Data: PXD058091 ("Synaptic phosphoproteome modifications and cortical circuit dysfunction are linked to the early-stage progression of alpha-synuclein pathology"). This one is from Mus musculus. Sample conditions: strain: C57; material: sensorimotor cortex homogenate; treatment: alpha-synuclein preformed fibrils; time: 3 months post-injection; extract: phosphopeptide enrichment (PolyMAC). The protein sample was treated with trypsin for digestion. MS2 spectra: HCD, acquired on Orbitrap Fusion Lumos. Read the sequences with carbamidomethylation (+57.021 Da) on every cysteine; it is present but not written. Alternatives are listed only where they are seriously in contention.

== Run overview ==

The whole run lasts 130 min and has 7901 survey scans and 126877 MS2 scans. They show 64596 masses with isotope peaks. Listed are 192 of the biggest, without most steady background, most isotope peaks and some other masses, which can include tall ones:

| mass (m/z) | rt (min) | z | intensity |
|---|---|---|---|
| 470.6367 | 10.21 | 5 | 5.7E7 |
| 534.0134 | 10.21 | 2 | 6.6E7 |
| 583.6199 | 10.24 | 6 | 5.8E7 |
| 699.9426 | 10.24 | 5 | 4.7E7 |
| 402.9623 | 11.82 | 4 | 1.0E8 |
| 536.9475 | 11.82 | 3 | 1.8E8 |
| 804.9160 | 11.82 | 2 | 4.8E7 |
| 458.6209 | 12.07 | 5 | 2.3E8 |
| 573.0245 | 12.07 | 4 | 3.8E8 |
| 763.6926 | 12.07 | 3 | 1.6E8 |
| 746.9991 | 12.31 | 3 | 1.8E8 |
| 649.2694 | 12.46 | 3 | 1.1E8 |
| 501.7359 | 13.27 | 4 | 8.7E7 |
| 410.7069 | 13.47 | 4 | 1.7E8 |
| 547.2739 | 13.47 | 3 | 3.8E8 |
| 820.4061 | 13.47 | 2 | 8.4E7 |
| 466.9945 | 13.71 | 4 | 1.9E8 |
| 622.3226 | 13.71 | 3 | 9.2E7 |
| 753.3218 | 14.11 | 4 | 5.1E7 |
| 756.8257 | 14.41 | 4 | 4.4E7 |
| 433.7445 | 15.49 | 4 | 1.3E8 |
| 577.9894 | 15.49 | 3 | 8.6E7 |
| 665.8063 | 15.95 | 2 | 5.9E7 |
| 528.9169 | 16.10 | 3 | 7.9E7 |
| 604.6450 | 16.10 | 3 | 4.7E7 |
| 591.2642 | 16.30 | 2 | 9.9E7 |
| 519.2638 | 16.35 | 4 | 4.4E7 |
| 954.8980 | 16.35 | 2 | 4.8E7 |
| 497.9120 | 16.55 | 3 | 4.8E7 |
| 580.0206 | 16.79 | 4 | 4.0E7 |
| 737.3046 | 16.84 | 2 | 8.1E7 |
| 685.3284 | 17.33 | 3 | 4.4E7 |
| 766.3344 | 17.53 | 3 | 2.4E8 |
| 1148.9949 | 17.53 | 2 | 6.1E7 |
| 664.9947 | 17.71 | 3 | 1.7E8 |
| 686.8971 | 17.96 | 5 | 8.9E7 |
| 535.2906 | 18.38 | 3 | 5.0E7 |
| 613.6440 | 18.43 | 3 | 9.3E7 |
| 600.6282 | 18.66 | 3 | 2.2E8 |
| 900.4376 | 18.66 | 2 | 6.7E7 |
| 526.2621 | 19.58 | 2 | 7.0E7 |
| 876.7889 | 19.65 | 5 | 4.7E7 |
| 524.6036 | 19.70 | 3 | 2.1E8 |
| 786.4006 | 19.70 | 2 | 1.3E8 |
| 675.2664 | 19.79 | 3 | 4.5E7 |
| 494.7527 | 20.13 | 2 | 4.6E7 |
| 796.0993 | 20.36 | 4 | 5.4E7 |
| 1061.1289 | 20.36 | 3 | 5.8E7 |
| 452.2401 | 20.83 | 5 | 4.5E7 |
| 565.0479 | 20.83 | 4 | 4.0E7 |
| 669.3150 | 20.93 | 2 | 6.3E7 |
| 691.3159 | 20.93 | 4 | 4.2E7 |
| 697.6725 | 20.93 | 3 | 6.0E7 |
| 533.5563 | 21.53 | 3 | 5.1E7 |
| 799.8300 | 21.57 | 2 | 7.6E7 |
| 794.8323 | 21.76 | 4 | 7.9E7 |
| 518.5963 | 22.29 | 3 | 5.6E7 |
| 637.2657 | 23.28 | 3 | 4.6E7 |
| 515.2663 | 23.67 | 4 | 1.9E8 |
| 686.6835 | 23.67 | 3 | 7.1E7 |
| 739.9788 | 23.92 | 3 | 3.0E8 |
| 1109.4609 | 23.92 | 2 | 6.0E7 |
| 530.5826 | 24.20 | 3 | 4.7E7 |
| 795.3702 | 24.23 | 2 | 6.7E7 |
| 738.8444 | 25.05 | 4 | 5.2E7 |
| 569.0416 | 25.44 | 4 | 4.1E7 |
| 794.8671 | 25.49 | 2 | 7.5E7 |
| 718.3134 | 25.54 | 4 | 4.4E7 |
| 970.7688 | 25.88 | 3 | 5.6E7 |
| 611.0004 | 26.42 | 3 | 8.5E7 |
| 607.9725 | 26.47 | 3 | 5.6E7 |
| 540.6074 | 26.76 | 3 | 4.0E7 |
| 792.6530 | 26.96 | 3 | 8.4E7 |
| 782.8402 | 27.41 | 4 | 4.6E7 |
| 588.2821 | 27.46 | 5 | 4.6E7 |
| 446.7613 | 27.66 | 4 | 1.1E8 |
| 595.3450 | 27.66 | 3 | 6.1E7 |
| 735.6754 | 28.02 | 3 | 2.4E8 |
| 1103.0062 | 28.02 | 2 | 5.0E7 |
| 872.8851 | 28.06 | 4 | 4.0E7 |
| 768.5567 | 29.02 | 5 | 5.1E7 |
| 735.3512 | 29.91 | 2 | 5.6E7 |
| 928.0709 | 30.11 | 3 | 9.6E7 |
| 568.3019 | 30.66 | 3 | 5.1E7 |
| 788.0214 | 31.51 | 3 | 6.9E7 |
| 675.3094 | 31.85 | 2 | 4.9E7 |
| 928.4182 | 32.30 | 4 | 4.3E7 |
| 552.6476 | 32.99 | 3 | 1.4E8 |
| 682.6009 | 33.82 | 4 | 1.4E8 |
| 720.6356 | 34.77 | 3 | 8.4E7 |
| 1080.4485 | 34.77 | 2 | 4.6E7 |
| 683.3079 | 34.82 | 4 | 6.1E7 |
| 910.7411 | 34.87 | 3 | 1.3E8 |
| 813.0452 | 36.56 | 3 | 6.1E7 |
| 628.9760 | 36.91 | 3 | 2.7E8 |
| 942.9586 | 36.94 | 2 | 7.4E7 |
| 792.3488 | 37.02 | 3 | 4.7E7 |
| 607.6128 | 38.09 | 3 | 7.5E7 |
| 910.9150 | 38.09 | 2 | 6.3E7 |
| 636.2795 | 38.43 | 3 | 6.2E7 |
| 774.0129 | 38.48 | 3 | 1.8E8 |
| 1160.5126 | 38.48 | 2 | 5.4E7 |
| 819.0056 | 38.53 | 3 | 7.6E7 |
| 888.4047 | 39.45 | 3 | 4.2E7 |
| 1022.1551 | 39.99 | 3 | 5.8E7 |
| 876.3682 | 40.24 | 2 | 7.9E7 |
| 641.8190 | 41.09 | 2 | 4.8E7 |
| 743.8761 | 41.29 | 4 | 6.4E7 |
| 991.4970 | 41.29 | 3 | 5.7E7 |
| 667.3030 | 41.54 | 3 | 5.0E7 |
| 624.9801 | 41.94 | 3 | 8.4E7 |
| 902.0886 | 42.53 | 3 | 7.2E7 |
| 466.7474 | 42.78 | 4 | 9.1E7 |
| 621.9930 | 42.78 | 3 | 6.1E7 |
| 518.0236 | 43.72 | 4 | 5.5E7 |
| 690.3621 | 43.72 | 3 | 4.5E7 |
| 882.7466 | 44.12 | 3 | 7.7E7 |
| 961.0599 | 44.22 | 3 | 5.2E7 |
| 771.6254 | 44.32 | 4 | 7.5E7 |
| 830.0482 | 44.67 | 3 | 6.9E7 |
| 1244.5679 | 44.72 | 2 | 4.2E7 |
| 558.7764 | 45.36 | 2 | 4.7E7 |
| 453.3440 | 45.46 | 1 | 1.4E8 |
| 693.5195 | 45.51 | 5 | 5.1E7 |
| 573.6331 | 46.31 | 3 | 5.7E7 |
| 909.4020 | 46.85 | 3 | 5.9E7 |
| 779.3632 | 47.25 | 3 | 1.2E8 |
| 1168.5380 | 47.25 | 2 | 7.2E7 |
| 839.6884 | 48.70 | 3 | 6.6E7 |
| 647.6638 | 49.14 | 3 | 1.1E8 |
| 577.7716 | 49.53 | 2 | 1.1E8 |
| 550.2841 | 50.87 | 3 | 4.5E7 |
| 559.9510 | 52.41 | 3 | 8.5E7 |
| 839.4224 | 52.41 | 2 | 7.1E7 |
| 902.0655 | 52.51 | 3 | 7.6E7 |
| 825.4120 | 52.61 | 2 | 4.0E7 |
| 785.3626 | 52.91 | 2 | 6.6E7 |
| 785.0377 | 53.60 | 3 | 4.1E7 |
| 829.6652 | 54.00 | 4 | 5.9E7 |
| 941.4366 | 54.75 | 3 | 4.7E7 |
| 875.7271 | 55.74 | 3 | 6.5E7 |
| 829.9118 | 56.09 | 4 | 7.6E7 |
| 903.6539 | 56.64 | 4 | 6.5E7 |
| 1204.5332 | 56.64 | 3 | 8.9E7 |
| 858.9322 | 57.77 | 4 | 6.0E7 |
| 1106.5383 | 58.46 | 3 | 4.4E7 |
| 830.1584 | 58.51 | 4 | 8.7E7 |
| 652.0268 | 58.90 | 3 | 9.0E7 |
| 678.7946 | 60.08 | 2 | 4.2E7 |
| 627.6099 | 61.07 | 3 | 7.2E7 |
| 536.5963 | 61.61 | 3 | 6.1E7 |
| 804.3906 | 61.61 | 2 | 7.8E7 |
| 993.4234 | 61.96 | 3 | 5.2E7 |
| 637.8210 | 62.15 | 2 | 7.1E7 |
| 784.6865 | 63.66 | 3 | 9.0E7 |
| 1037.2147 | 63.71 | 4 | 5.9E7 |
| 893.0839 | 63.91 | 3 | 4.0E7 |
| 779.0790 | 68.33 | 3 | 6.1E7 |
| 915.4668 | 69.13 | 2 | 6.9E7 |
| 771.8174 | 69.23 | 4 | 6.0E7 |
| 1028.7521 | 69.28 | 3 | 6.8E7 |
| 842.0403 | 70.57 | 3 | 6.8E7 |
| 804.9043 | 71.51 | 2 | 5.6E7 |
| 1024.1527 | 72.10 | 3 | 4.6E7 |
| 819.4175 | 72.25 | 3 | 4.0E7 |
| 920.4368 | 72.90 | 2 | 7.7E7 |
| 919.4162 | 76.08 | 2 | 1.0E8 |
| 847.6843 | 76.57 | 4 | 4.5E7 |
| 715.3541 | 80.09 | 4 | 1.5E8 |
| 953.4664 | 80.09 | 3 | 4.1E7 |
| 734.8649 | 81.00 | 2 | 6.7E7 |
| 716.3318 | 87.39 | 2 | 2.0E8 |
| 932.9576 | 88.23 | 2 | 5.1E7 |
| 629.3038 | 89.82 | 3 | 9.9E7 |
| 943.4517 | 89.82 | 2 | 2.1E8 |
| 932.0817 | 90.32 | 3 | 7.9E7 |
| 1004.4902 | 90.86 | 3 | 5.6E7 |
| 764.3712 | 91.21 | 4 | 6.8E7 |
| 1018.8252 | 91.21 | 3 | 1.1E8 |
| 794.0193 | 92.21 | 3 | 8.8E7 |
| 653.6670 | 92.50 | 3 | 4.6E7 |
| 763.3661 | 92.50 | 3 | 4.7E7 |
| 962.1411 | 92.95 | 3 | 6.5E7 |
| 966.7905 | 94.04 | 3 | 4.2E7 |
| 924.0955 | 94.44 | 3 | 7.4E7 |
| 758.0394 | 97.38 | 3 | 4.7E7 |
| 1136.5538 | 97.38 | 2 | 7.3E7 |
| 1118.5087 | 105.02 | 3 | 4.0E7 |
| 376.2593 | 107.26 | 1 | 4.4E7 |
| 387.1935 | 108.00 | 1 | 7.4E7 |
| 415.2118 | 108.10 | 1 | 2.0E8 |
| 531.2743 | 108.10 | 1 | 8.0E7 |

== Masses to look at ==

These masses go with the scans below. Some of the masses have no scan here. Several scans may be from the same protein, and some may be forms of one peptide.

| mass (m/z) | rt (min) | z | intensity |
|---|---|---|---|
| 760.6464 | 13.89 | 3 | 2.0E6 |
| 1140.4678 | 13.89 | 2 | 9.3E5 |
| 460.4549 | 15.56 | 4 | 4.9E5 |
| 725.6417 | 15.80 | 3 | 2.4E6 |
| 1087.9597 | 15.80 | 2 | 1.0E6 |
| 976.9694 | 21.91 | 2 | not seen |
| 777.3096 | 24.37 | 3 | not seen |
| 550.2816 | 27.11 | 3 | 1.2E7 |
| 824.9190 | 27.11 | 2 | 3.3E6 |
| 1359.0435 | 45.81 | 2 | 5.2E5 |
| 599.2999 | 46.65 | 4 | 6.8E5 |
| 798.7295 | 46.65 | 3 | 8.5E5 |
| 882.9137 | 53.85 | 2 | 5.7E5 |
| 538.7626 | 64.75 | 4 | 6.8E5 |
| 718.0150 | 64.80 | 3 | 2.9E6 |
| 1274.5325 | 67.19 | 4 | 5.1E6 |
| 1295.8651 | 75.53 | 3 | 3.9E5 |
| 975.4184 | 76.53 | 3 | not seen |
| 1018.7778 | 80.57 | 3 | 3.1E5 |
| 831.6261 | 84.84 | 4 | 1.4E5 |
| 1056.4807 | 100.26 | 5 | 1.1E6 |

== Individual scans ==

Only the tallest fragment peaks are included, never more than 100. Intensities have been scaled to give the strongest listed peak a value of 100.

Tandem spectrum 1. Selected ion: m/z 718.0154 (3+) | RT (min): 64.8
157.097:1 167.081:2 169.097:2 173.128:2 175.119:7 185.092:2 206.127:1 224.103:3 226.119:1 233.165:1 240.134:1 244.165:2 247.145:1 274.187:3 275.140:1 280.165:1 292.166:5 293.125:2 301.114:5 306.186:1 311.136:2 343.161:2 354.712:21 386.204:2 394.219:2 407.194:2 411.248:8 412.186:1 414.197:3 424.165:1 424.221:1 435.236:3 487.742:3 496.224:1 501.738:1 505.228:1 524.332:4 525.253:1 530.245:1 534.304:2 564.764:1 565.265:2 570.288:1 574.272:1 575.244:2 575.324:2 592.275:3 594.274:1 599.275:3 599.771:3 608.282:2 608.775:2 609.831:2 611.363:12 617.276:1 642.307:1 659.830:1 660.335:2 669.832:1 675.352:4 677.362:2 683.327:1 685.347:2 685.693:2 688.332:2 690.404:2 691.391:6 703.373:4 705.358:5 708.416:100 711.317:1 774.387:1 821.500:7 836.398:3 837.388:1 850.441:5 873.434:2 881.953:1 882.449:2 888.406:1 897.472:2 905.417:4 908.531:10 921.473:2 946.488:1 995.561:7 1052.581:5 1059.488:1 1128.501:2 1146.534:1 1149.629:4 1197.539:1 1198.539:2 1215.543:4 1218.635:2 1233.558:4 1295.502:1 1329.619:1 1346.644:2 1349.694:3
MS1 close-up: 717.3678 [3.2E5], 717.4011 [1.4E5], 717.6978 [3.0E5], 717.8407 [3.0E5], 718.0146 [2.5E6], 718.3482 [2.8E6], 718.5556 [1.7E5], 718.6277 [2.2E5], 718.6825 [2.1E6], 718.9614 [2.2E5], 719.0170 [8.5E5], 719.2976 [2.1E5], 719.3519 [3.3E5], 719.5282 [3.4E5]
Annotation:
y(1)	175.119
y(2)	274.187
y(3)	411.248
y(3)²⁺	206.127
y(4)	524.332
y(5)	611.363
y(5)²⁺	306.186
y(6)	708.416
y(6)²⁺	354.712
y(7)	821.500
y(8)	908.531
y(9)	995.561
y(10)	1052.581
y(11)	1149.629
y(11)²⁺	575.324
y(16)²⁺	873.434
b(2)	292.166
b(3)	407.194
b(5)	592.275
b(6)	705.358
b(7)	836.398
y(3)-NH3	394.219
y(6)-H2O	690.404
y(6)-NH3	691.391
y(12)-H3PO4²⁺	609.831
y(13)-H3PO4	1349.694
y(13)-H3PO4²⁺	675.352
y(17)-H3PO4²⁺	881.953
b(2)-NH3	275.140
b(5)-NH3	575.244
b(6)-NH3	688.332
b(8)-H3PO4	905.417
b(9)-H3PO4²⁺	501.738
b(10)-H3PO4	1059.488
b(10)-H3PO4²⁺	530.245
b(11)-H3PO4	1146.534
b(12)-H3PO4	1233.558
b(12)-H3PO4²⁺	617.276
b(13)-H3PO4	1346.644
a(6)	677.362
precursor-H3PO4³⁺	685.347
int(PS-CO)	157.097
int(PS-H2O)	167.081
int(PS)	185.092
int(DAN)	301.114
int(DANI)	414.197
int(PSLH)	435.236
int(PSLHV)	534.304
y(17)-H3PO4²⁺ iso1	882.449
Sequences that fit:
1. YKDANIMS(+79.97)PGSSLPSLHVR: 99%
From: Adenomatous polyposis coli protein (Apc, Q61315)

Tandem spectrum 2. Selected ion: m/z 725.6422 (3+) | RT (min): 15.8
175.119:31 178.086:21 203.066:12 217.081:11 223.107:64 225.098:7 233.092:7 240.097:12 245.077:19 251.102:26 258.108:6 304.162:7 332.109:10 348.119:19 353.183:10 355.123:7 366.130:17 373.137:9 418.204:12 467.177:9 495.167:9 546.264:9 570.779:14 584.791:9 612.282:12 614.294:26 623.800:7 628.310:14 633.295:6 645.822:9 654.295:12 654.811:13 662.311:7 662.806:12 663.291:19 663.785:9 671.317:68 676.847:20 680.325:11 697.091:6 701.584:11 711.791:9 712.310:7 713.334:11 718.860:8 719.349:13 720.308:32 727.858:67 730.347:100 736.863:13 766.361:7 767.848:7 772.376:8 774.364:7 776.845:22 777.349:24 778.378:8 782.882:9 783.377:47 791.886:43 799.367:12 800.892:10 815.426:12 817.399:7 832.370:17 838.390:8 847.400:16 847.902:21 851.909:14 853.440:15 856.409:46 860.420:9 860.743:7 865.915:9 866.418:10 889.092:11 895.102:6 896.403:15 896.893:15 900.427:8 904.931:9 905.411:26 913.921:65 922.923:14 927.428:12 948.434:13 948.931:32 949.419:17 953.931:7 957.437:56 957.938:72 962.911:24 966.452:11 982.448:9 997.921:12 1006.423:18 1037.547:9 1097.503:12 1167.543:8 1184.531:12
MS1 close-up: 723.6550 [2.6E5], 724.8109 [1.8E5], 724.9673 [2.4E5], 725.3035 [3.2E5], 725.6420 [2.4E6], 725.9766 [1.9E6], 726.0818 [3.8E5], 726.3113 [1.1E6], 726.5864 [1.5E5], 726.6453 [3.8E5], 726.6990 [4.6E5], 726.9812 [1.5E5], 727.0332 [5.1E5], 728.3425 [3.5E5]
Annotation:
y(1)	175.119
y(2)	304.162
y(3)	418.204
y(4)	546.264
y(5)	633.295
y(6)	730.347
y(11)²⁺	663.291
y(12)²⁺	720.308
y(13)²⁺	776.845
y(16)²⁺	962.911
y(17)²⁺	1006.423
b(2)	251.102
b(3)	366.130
b(4)	495.167
y(7)-H3PO4	799.367
y(8)-H3PO4	927.428
y(10)-H3PO4²⁺	570.779
y(11)-H3PO4²⁺	614.294
y(12)-H3PO4²⁺	671.317
y(12)-NH3²⁺	711.791
y(13)-H3PO4²⁺	727.858
y(13)-H2O²⁺	767.848
y(14)-H3PO4²⁺	791.886
y(14)-NH3²⁺	832.370
y(15)-H3PO4²⁺	856.409
y(15)-H2O²⁺	896.403
y(15)-NH3²⁺	896.893
y(16)-H3PO4²⁺	913.921
y(17)-H3PO4²⁺	957.437
y(17)-NH3²⁺	997.921
b(2)-H2O	233.092
b(3)-H2O	348.119
a(2)	223.107
a(4)	467.177
int(SD)	203.066
int(DE-CO)	217.081
int(EQ-H2O)	240.097
int(DE)	245.077
int(EQ)	258.108
int(SDE)	332.109
int(DEQ-H2O)	355.123
int(DEQ)	373.137
y(13)²⁺ iso1	777.349
y(17)-H3PO4²⁺ iso1	957.938
Sequences that fit:
1. YSDEQLNSGRQS(+79.97)PSQNER: 99%
From: Adenomatous polyposis coli protein (Apc, Q61315)

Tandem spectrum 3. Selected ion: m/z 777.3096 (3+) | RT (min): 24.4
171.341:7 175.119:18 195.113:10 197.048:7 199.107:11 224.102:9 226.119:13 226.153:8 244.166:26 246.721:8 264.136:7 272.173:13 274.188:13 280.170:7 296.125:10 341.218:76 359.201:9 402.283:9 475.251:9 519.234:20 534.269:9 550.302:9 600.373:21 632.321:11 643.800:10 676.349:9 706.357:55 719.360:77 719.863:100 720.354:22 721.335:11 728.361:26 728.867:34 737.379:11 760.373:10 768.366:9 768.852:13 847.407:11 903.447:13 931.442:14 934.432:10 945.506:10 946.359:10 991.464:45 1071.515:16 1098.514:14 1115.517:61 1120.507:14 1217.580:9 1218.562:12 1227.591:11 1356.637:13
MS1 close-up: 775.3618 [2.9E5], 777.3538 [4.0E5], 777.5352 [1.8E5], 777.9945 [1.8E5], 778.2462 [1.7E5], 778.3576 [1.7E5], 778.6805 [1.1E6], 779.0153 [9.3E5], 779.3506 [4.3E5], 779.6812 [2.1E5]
Annotation:
y(1)	175.119
y(2)	272.173
y(3)	359.201
y(4)	519.234
y(5)	632.321
y(6)	760.373
y(7)	847.407
y(8)	934.432
y(9)	991.464
y(10)	1120.507
y(11)	1217.580
b(11)	946.359
y(12)-H3PO4²⁺	643.800
Sequences that fit:
1. ASGSGSCNAPGS(+79.97)PEGSSQLCSPR: 90%
From: Bridging integrator 2 (Bin2, D3Z6Q9)

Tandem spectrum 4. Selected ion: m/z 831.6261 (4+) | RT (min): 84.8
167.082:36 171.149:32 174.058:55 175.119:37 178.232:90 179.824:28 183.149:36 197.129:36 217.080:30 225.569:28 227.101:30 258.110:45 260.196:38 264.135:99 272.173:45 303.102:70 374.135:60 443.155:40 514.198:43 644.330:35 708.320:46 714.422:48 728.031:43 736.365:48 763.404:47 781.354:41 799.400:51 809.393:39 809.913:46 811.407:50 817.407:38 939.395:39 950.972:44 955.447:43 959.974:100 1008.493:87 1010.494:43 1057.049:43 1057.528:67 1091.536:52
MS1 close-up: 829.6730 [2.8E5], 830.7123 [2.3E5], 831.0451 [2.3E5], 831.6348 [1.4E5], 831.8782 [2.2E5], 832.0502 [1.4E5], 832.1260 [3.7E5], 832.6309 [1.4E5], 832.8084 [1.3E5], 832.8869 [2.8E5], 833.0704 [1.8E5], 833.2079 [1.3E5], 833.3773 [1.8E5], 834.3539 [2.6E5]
Annotation:
y(2)	260.196
y(17)²⁺	959.974
y(18)²⁺	1008.493
y(19)²⁺	1057.049
b(1)	174.058
b(2)	303.102
b(3)	374.135
y(17)-H2O²⁺	950.972
y(20)-H3PO4²⁺	1091.536
b(4)-H2O	443.155
b(5)-H2O	514.198
b(9)-H2O	939.395
Sequences that fit:
1. (+42.01)-MEASAAEQPSS(+79.97)PPPPLGDHCIHDGDFVVLK: 70%
2. (+42.01)-MEAS(+79.97)AAEQPSSPPPPLGDHCIHDGDFVVLK: 10%
3. (+42.01)-MEASAAEQPS(+79.97)SPPPPLGDHCIHDGDFVVLK: 10%
Positional isomers that this scan does not fully resolve.
From: tRNA (adenine(58)-N(1))-methyltransferase non-catalytic subunit TRM6 (Trmt6, Q8CE96)

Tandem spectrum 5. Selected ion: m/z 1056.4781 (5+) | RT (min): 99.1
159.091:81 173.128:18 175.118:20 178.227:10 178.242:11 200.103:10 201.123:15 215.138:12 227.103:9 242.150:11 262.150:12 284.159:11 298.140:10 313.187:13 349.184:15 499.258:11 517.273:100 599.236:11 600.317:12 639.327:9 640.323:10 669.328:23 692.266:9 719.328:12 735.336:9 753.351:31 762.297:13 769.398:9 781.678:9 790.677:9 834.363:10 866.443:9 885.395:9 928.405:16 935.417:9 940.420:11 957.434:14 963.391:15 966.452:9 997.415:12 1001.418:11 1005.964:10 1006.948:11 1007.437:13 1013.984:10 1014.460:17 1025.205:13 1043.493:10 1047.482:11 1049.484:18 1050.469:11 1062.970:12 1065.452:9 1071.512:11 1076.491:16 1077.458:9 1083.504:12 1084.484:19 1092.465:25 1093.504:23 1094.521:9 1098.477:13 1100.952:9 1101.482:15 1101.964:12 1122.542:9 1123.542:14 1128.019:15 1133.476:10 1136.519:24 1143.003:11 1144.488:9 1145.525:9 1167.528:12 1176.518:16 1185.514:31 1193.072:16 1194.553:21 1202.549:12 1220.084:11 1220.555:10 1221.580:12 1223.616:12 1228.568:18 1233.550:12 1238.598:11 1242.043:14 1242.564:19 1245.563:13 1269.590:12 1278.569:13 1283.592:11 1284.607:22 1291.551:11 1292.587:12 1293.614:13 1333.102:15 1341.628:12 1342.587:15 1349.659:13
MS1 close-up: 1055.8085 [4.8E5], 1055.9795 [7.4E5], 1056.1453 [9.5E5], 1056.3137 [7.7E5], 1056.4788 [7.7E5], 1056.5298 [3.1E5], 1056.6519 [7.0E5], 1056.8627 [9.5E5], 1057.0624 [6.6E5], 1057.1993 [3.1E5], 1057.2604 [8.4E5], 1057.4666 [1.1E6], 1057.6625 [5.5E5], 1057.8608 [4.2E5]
Annotation: no assignments
Sequences that fit: unidentified

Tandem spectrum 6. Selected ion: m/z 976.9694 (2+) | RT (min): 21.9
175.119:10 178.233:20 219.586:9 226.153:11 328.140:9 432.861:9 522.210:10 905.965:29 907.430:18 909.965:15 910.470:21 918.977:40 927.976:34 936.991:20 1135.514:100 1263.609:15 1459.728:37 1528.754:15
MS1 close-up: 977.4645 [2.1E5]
Annotation:
y(1)	175.119
y(7)	907.430
y(9)	1135.514
y(10)	1263.609
y(12)	1459.728
b(2)	226.153
y(13)-H3PO4	1528.754
precursor-H3PO4²⁺	927.976
Sequences that fit:
1. KPTS(+79.97)PVKPMPQNTEYR: 85%
From: Adenomatous polyposis coli protein (Apc, Q61315)

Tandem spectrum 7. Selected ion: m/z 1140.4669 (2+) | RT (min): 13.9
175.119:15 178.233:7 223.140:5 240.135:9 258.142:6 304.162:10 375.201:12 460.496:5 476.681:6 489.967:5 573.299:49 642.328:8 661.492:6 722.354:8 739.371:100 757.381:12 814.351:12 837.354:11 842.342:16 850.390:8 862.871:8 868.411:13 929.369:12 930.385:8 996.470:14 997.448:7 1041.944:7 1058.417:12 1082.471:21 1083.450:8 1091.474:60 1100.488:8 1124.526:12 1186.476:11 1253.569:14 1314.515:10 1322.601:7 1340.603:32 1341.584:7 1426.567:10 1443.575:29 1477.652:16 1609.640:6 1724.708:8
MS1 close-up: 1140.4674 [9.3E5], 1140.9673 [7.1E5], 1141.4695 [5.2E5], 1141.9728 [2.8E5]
Annotation:
y(1)	175.119
y(2)	304.162
y(3)	375.201
y(5)	573.299
y(7)	837.354
b(3)	258.142
b(8)	842.342
b(9)	929.369
b(10)	1058.417
b(11)	1186.476
b(12)	1314.515
b(13)	1443.575
y(6)-H3PO4	642.328
y(7)-H3PO4	739.371
y(8)-H3PO4	868.411
y(9)-H3PO4	996.470
y(10)-H3PO4	1124.526
y(11)-H3PO4	1253.569
y(12)-H3PO4	1340.603
y(13)-H3PO4	1477.652
y(15)-H3PO4	1724.708
y(15)-H3PO4²⁺	862.871
y(19)-H3PO4²⁺	1041.944
b(3)-H2O	240.135
b(13)-NH3	1426.567
b(15)-H3PO4	1609.640
a(8)	814.351
precursor-H3PO4²⁺	1091.474
Sequences that fit:
1. VASAESCHSEQQEPS(+79.97)PTAER: 99%
From: Alpha- and gamma-adaptin-binding protein p34 (Aagab, Q8R2R3)

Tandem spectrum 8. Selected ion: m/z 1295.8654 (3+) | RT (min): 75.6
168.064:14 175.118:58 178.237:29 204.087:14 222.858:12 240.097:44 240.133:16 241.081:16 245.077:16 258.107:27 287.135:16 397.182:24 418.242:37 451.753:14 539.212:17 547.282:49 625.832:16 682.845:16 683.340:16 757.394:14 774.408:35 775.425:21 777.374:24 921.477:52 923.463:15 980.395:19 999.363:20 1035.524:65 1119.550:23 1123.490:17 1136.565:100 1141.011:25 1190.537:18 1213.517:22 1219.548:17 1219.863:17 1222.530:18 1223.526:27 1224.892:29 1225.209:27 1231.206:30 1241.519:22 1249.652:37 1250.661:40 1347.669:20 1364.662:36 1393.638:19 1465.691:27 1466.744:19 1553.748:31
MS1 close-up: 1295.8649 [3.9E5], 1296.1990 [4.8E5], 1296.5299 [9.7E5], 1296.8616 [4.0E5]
Annotation:
y(1)	175.118
y(3)	418.242
y(4)	547.282
y(6)	774.408
y(7)	921.477
y(8)	1035.524
y(9)	1136.565
y(10)	1249.652
y(11)²⁺	682.845
b(2)	258.107
y(9)-NH3	1119.550
b(2)-H2O	240.097
b(2)-NH3	241.081
b(9)-H2O	980.395
int(DE)	245.077
int(QTG)	287.135
y(10) iso1	1250.661
Sequences that fit:
1. EQTGQMADHLEGLS(+79.97)S(+79.97)DDEETSTDITNFNLEKDR: 15%
2. EQT(+79.97)GQMADHLEGLS(+79.97)SDDEETSTDITNFNLEKDR: 10%
3. EQT(+79.97)GQMADHLEGLSS(+79.97)DDEETSTDITNFNLEKDR: 10%
4. EQTGQMADHLEGLSS(+79.97)DDEET(+79.97)STDITNFNLEKDR: 10%
Positional isomers that this scan does not fully resolve.
From: PAX3- and PAX7-binding protein 1 (Paxbp1, P58501), if the peptide is right

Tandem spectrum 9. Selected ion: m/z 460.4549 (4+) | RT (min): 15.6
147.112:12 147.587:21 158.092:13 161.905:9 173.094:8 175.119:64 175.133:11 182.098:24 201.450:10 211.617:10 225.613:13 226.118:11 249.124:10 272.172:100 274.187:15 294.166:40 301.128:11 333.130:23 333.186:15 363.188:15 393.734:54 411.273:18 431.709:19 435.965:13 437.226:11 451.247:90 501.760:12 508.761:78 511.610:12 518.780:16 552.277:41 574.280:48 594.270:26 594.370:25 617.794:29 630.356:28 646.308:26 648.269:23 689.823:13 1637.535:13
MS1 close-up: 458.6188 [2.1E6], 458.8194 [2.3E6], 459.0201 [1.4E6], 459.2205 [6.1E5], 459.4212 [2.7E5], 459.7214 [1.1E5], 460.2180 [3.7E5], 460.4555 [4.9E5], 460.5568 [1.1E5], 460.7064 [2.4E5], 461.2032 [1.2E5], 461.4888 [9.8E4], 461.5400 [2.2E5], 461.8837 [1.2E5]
Annotation:
y(1)	175.119
y(3)	333.186
y(6)	630.356
y(7)²⁺	393.734
y(8)²⁺	451.247
y(9)²⁺	508.761
y(10)²⁺	574.280
y(11)²⁺	617.794
y(12)²⁺	646.308
y(13)²⁺	689.823
b(2)	294.166
b(2)²⁺	147.587
y(1)-NH3	158.092
b(3)-H3PO4	363.188
b(3)-H3PO4²⁺	182.098
b(4)-H3PO4²⁺	225.613
b(6)-H3PO4	594.270
precursor-H3PO4⁴⁺	435.965
Sequences that fit:
1. RHS(+79.97)SGSMDDRPSISAR: 95%
From: Small G protein signaling modulator 1 (Sgsm1, Q8BPQ7)

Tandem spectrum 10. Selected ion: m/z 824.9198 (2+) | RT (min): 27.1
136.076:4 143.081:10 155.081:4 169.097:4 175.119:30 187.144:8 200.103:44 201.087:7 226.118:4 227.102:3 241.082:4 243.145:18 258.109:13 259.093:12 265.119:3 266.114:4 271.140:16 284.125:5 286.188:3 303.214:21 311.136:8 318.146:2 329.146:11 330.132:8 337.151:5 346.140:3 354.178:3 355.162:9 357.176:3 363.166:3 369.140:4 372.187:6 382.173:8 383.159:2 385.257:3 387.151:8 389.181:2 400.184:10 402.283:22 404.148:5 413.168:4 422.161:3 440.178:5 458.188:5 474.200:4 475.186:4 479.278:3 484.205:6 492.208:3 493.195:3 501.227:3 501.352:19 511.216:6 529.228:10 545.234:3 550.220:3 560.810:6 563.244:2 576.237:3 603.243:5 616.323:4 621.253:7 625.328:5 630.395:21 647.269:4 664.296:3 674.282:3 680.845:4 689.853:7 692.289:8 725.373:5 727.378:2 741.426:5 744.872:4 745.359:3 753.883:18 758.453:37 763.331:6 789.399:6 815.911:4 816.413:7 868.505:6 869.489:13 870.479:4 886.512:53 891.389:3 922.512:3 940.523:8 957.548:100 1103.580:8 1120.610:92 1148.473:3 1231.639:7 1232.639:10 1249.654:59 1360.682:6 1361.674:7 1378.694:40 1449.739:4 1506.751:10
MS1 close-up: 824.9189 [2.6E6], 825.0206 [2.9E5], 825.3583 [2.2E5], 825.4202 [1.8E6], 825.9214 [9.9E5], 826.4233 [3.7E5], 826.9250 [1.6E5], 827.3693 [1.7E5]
Annotation:
y(1)	175.119
y(2)	303.214
y(3)	402.283
y(4)	501.352
y(5)	630.395
y(6)	758.453
y(7)	886.512
y(8)	957.548
y(8)²⁺	479.278
y(9)	1120.610
y(9)²⁺	560.810
y(10)	1249.654
y(10)²⁺	625.328
y(11)	1378.694
y(11)²⁺	689.853
y(12)	1449.739
y(12)²⁺	725.373
y(13)	1506.751
y(13)²⁺	753.883
y(14)²⁺	789.399
b(2)	143.081
b(3)	200.103
b(4)	271.140
b(5)	400.184
b(6)	529.228
b(7)	692.289
b(8)	763.331
b(9)	891.389
y(2)-NH3	286.188
y(3)-NH3	385.257
y(6)-NH3	741.426
y(7)-H2O	868.505
y(7)-NH3	869.489
y(8)-NH3	940.523
y(9)-NH3	1103.580
y(10)-H2O	1231.639
y(10)-NH3	1232.639
y(10)-H2O²⁺	616.323
y(11)-H2O	1360.682
y(11)-NH3	1361.674
y(11)-H2O²⁺	680.845
y(13)-H2O²⁺	744.872
y(13)-NH3²⁺	745.359
b(5)-H2O	382.173
b(6)-H2O	511.216
b(7)-H2O	674.282
a(4)	243.145
a(5)	372.187
a(6)	501.227
a(7)	664.296
precursor-H2O²⁺	815.911
precursor-NH3²⁺	816.413
int(AE)	201.087
int(EE-H2O)	241.082
int(QE)	258.109
int(EE)	259.093
int(AGAE)	329.146
int(AEE)	330.132
int(QEV)	357.176
int(YAQ)	363.166
int(GAEE)	387.151
int(EYAQ)	492.208
int(AEEY)	493.195
imm. Y	136.076
Sequences that fit:
1. AAGAEEYAQQEVVKR: 99%
From: 2',3'-cyclic-nucleotide 3'-phosphodiesterase (Cnp, P16330)

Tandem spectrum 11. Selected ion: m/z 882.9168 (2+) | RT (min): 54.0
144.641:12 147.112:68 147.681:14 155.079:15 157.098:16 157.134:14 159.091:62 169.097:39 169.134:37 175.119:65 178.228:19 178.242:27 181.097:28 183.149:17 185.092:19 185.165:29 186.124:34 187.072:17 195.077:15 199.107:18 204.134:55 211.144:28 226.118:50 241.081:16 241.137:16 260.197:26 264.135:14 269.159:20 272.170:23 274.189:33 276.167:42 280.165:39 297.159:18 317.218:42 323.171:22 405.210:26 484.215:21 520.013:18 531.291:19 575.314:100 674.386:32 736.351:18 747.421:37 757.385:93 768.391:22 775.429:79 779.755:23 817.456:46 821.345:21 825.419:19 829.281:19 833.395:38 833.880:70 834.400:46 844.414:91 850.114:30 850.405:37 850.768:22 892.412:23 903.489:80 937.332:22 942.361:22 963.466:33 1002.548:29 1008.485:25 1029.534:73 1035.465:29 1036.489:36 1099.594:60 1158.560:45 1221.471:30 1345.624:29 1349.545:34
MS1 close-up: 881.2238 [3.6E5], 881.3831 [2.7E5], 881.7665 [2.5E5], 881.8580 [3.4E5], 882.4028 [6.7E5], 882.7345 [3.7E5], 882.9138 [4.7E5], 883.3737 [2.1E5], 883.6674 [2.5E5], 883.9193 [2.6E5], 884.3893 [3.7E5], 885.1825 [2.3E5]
Annotation:
y(1)	175.119
y(2)	276.167
y(3)	405.210
y(5)	575.314
y(6)	674.386
y(7)	775.429
y(8)	903.489
y(9)	1002.548
b(10)-H3PO4	892.412
Sequences that fit:
1. (-17.03)-QSVGSGS(+79.97)PVQTVGLETR: 50%
2. (-17.03)-QSVGS(+79.97)GSPVQTVGLETR: 25%
3. (-17.03)-QS(+79.97)VGSGSPVQTVGLETR: 20%
Positional isomers that this scan does not fully resolve.
From: Adenomatous polyposis coli protein (Apc, Q61315)

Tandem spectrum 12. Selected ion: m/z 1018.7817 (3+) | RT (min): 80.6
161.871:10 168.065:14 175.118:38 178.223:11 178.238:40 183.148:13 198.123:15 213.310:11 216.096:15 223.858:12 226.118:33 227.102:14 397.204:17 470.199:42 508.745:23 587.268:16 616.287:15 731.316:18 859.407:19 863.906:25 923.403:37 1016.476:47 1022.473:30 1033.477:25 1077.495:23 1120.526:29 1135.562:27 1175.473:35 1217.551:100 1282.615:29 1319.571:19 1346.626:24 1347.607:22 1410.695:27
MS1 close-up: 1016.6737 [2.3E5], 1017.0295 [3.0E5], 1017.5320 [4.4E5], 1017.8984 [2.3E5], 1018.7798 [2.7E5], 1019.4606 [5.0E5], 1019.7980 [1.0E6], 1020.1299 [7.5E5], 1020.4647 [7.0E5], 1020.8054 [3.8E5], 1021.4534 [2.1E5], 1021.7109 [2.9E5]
Annotation:
y(1)	175.118
y(7)	859.407
y(9)	1033.477
y(10)	1120.526
y(11)	1217.551
y(12)	1346.626
b(8)	731.316
Sequences that fit:
1. AIGSGESETPPST(+79.97)PTSQEPSSSGGFEFFR isolated at M+1: 30%
2. AIGSGESET(+79.97)PPSTPTSQEPSSSGGFEFFR isolated at M+1: 25%
3. AIGSGESETPPSTPTS(+79.97)QEPSSSGGFEFFR isolated at M+1: 10%
4. AIGSGESETPPS(+79.97)TPTSQEPSSSGGFEFFR isolated at M+1: 10%
Positional isomers that this scan does not fully resolve.
From: Guanine nucleotide exchange factor subunit RIC1 (Ric1, Q69ZJ7), if the peptide is right

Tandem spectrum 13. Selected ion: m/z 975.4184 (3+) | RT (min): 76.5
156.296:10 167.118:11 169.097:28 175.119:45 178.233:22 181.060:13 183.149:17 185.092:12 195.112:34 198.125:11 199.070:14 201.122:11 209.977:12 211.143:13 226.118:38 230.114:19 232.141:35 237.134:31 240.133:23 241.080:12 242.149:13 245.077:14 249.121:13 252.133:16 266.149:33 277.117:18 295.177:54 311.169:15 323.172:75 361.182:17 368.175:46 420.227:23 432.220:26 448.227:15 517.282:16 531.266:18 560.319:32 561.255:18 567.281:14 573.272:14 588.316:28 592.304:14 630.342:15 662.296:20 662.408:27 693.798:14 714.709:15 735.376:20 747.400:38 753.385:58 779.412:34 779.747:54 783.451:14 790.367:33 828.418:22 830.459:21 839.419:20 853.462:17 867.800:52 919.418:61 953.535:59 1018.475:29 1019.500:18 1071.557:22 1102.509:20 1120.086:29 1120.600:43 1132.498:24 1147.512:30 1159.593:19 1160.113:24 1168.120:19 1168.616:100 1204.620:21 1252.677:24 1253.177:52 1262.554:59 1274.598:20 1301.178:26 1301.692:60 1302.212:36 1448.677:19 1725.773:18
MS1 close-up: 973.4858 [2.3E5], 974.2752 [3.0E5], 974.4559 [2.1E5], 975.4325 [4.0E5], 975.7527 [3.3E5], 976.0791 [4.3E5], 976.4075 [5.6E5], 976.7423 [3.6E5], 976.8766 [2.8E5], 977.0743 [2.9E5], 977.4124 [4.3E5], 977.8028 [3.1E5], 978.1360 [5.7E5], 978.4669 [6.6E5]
Annotation:
y(1)	175.119
y(2)	232.141
y(3)	361.182
y(4)	432.220
y(5)	561.255
y(7)	790.367
y(8)	919.418
y(9)	1018.475
y(10)	1147.512
y(11)	1262.554
b(2)	242.149
b(3)-H3PO4	311.169
b(11)-H3PO4	1102.509
Sequences that fit:
1. LQS(+79.97)DSSSSTQVFESVDEVEQTEAEGR: 25%
2. LQSDSS(+79.97)SSTQVFESVDEVEQTEAEGR: 20%
3. LQSDS(+79.97)SSSTQVFESVDEVEQTEAEGR: 15%
4. LQSDSSS(+79.97)STQVFESVDEVEQTEAEGR: 15%
Positional isomers that this scan does not fully resolve.
From: Small G protein signaling modulator 1 (Sgsm1, Q8BPQ7), if the peptide is right

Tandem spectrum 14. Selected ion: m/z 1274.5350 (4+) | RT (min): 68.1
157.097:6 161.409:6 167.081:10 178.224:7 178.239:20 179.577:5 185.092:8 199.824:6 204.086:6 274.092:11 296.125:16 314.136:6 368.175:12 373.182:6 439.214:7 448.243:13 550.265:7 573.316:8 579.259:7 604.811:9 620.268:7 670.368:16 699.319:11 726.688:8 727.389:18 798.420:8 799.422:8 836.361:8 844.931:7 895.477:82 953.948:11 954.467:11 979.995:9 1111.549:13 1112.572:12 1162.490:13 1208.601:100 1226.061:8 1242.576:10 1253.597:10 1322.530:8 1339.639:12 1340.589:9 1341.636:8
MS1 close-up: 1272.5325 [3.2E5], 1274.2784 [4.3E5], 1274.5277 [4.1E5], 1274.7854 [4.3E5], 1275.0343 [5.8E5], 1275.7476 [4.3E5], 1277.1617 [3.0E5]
Annotation: no assignments
Sequences that fit: no confident match

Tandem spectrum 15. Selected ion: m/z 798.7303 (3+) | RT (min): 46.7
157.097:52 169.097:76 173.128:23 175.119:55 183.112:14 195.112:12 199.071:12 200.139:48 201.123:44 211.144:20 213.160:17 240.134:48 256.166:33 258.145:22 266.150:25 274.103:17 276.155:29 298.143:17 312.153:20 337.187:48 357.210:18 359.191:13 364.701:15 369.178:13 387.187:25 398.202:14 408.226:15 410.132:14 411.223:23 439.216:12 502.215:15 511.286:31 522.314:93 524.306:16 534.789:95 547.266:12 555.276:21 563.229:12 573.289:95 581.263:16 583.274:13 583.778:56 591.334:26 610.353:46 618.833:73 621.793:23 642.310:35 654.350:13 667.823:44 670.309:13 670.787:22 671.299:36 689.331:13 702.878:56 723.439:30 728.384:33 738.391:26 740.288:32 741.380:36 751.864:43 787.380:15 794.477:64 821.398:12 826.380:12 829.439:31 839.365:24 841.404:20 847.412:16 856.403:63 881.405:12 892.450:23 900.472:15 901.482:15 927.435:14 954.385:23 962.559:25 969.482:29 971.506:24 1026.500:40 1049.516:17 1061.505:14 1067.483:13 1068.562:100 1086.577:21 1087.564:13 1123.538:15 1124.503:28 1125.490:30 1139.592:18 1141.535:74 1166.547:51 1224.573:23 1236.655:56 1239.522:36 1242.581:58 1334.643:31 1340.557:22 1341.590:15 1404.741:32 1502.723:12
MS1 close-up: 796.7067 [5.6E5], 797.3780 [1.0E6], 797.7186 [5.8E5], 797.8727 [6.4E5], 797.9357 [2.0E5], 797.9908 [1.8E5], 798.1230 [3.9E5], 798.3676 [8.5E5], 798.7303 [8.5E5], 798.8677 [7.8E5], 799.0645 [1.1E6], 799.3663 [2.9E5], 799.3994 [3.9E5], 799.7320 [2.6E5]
Annotation:
y(1)	175.119
y(4)	522.314
y(6)	826.380
y(7)	927.435
y(10)	1166.547
y(10)²⁺	583.778
y(12)	1334.643
y(12)²⁺	667.823
y(14)	1502.723
y(14)²⁺	751.864
y(15)²⁺	787.380
b(2)	200.139
b(8)	892.450
y(5)-H3PO4	591.334
y(5)-H2O	671.299
y(6)-H3PO4	728.384
y(6)-H3PO4²⁺	364.701
y(7)-H3PO4	829.439
y(8)-H3PO4	900.472
y(10)-H3PO4	1068.562
y(10)-H3PO4²⁺	534.789
y(12)-H3PO4	1236.655
y(12)-H3PO4²⁺	618.833
y(14)-H3PO4	1404.741
y(14)-H3PO4²⁺	702.878
y(15)-H3PO4²⁺	738.391
b(2)-NH3	183.112
b(4)-H3PO4	398.202
b(5)-H3PO4	511.286
b(6)-H3PO4	610.353
b(7)-H3PO4	723.439
b(8)-H3PO4	794.477
b(9)-H2O	971.506
b(10)-H3PO4	962.559
b(11)-H2O	1139.592
b(13)-H2O²⁺	654.350
int(AP)	169.097
int(PL)	211.144
int(LV)	213.160
int(APA)	240.134
int(PAP)	266.150
int(APAP)	337.187
int(PAPAA)	408.226
int(S(+79.97)EL)	410.132
y(8)-H3PO4 iso1	901.482
Sequences that fit:
1. AKS(+79.97)ELVLAPAPAPAATHS(+79.97)PLHR: 99%
From: Sphingosine kinase 2 (Sphk2, Q9JIA7)

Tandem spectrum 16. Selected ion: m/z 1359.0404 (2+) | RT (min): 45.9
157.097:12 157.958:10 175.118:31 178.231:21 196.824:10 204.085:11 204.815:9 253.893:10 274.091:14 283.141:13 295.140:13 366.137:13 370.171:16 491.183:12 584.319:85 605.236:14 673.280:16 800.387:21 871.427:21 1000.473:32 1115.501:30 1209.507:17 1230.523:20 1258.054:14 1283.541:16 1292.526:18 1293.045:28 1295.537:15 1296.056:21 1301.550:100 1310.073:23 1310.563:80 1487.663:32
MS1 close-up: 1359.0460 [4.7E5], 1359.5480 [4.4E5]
Annotation:
y(1)	175.118
y(4)	584.319
y(6)	800.387
y(7)	871.427
y(8)	1000.473
y(9)	1115.501
y(10)	1230.523
y(12)	1487.663
b(4)	370.171
b(7)	673.280
b(3)-H2O	295.140
a(2)	157.097
int(PQG)	283.141
Sequences that fit:
1. SPQGSSESTS(+79.97)SDKEDDEATDYVFR: 25%
2. SPQGSSES(+79.97)TSSDKEDDEATDYVFR: 20%
3. SPQGSSESTSS(+79.97)DKEDDEATDYVFR: 20%
4. SPQGSSEST(+79.97)SSDKEDDEATDYVFR: 15%
Positional isomers that this scan does not fully resolve.
From: Small G protein signaling modulator 1 (Sgsm1, Q8BPQ7), if the peptide is right

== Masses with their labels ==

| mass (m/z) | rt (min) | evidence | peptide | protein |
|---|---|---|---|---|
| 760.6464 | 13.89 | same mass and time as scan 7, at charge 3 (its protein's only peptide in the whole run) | VASAESCHSEQQEPS(+79.97)PTAER | Aagab (rests on one peptide) |
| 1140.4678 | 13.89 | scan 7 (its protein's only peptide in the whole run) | VASAESCHSEQQEPS(+79.97)PTAER | Aagab (rests on one peptide) |
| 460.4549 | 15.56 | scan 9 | RHS(+79.97)SGSMDDRPSISAR | Sgsm1 |
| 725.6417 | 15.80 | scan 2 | YSDEQLNSGRQS(+79.97)PSQNER | Apc |
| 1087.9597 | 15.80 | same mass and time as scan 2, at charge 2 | YSDEQLNSGRQS(+79.97)PSQNER | Apc |
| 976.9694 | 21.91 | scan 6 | KPTS(+79.97)PVKPMPQNTEYR | Apc |
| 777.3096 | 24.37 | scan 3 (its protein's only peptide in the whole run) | ASGSGSCNAPGS(+79.97)PEGSSQLCSPR | Bin2 (rests on one peptide) |
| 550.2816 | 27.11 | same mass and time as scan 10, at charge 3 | AAGAEEYAQQEVVKR | Cnp |
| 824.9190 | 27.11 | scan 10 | AAGAEEYAQQEVVKR | Cnp |
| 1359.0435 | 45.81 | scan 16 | SPQGSSESTS(+79.97)SDKEDDEATDYVFR (only a guess) | Sgsm1, if the peptide is right |
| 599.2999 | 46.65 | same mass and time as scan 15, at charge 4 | AKS(+79.97)ELVLAPAPAPAATHS(+79.97)PLHR | Sphk2 |
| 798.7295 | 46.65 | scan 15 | AKS(+79.97)ELVLAPAPAPAATHS(+79.97)PLHR | Sphk2 |
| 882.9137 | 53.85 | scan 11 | (-17.03)-QSVGSGS(+79.97)PVQTVGLETR (site uncertain) | Apc |
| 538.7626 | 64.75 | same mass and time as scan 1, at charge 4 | YKDANIMS(+79.97)PGSSLPSLHVR | Apc |
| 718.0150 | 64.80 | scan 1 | YKDANIMS(+79.97)PGSSLPSLHVR | Apc |
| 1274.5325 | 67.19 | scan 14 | unknown | - |
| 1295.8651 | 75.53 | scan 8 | EQTGQMADHLEGLS(+79.97)S(+79.97)DDEETSTDITNFNLEKDR (only a guess) | Paxbp1, if the peptide is right |
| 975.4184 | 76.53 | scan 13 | LQS(+79.97)DSSSSTQVFESVDEVEQTEAEGR (only a guess) | Sgsm1, if the peptide is right |
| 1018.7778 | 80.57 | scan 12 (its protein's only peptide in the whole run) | AIGSGESETPPST(+79.97)PTSQEPSSSGGFEFFR isolated at M+1 (only a guess) | Ric1, if the peptide is right (rests on one peptide) |
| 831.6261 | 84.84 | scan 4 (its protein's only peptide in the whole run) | (+42.01)-MEASAAEQPSS(+79.97)PPPPLGDHCIHDGDFVVLK (site uncertain) | Trmt6 (rests on one peptide) |
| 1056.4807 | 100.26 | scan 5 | unknown | - |

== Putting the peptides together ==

- Scans 1, 2, 6 and 11: 4 peptides of Adenomatous polyposis coli protein (Apc, Q61315). These scans cover residues 735-753, 1029-1046, 1769-1784 and 2707-2723 of its 2845 residues.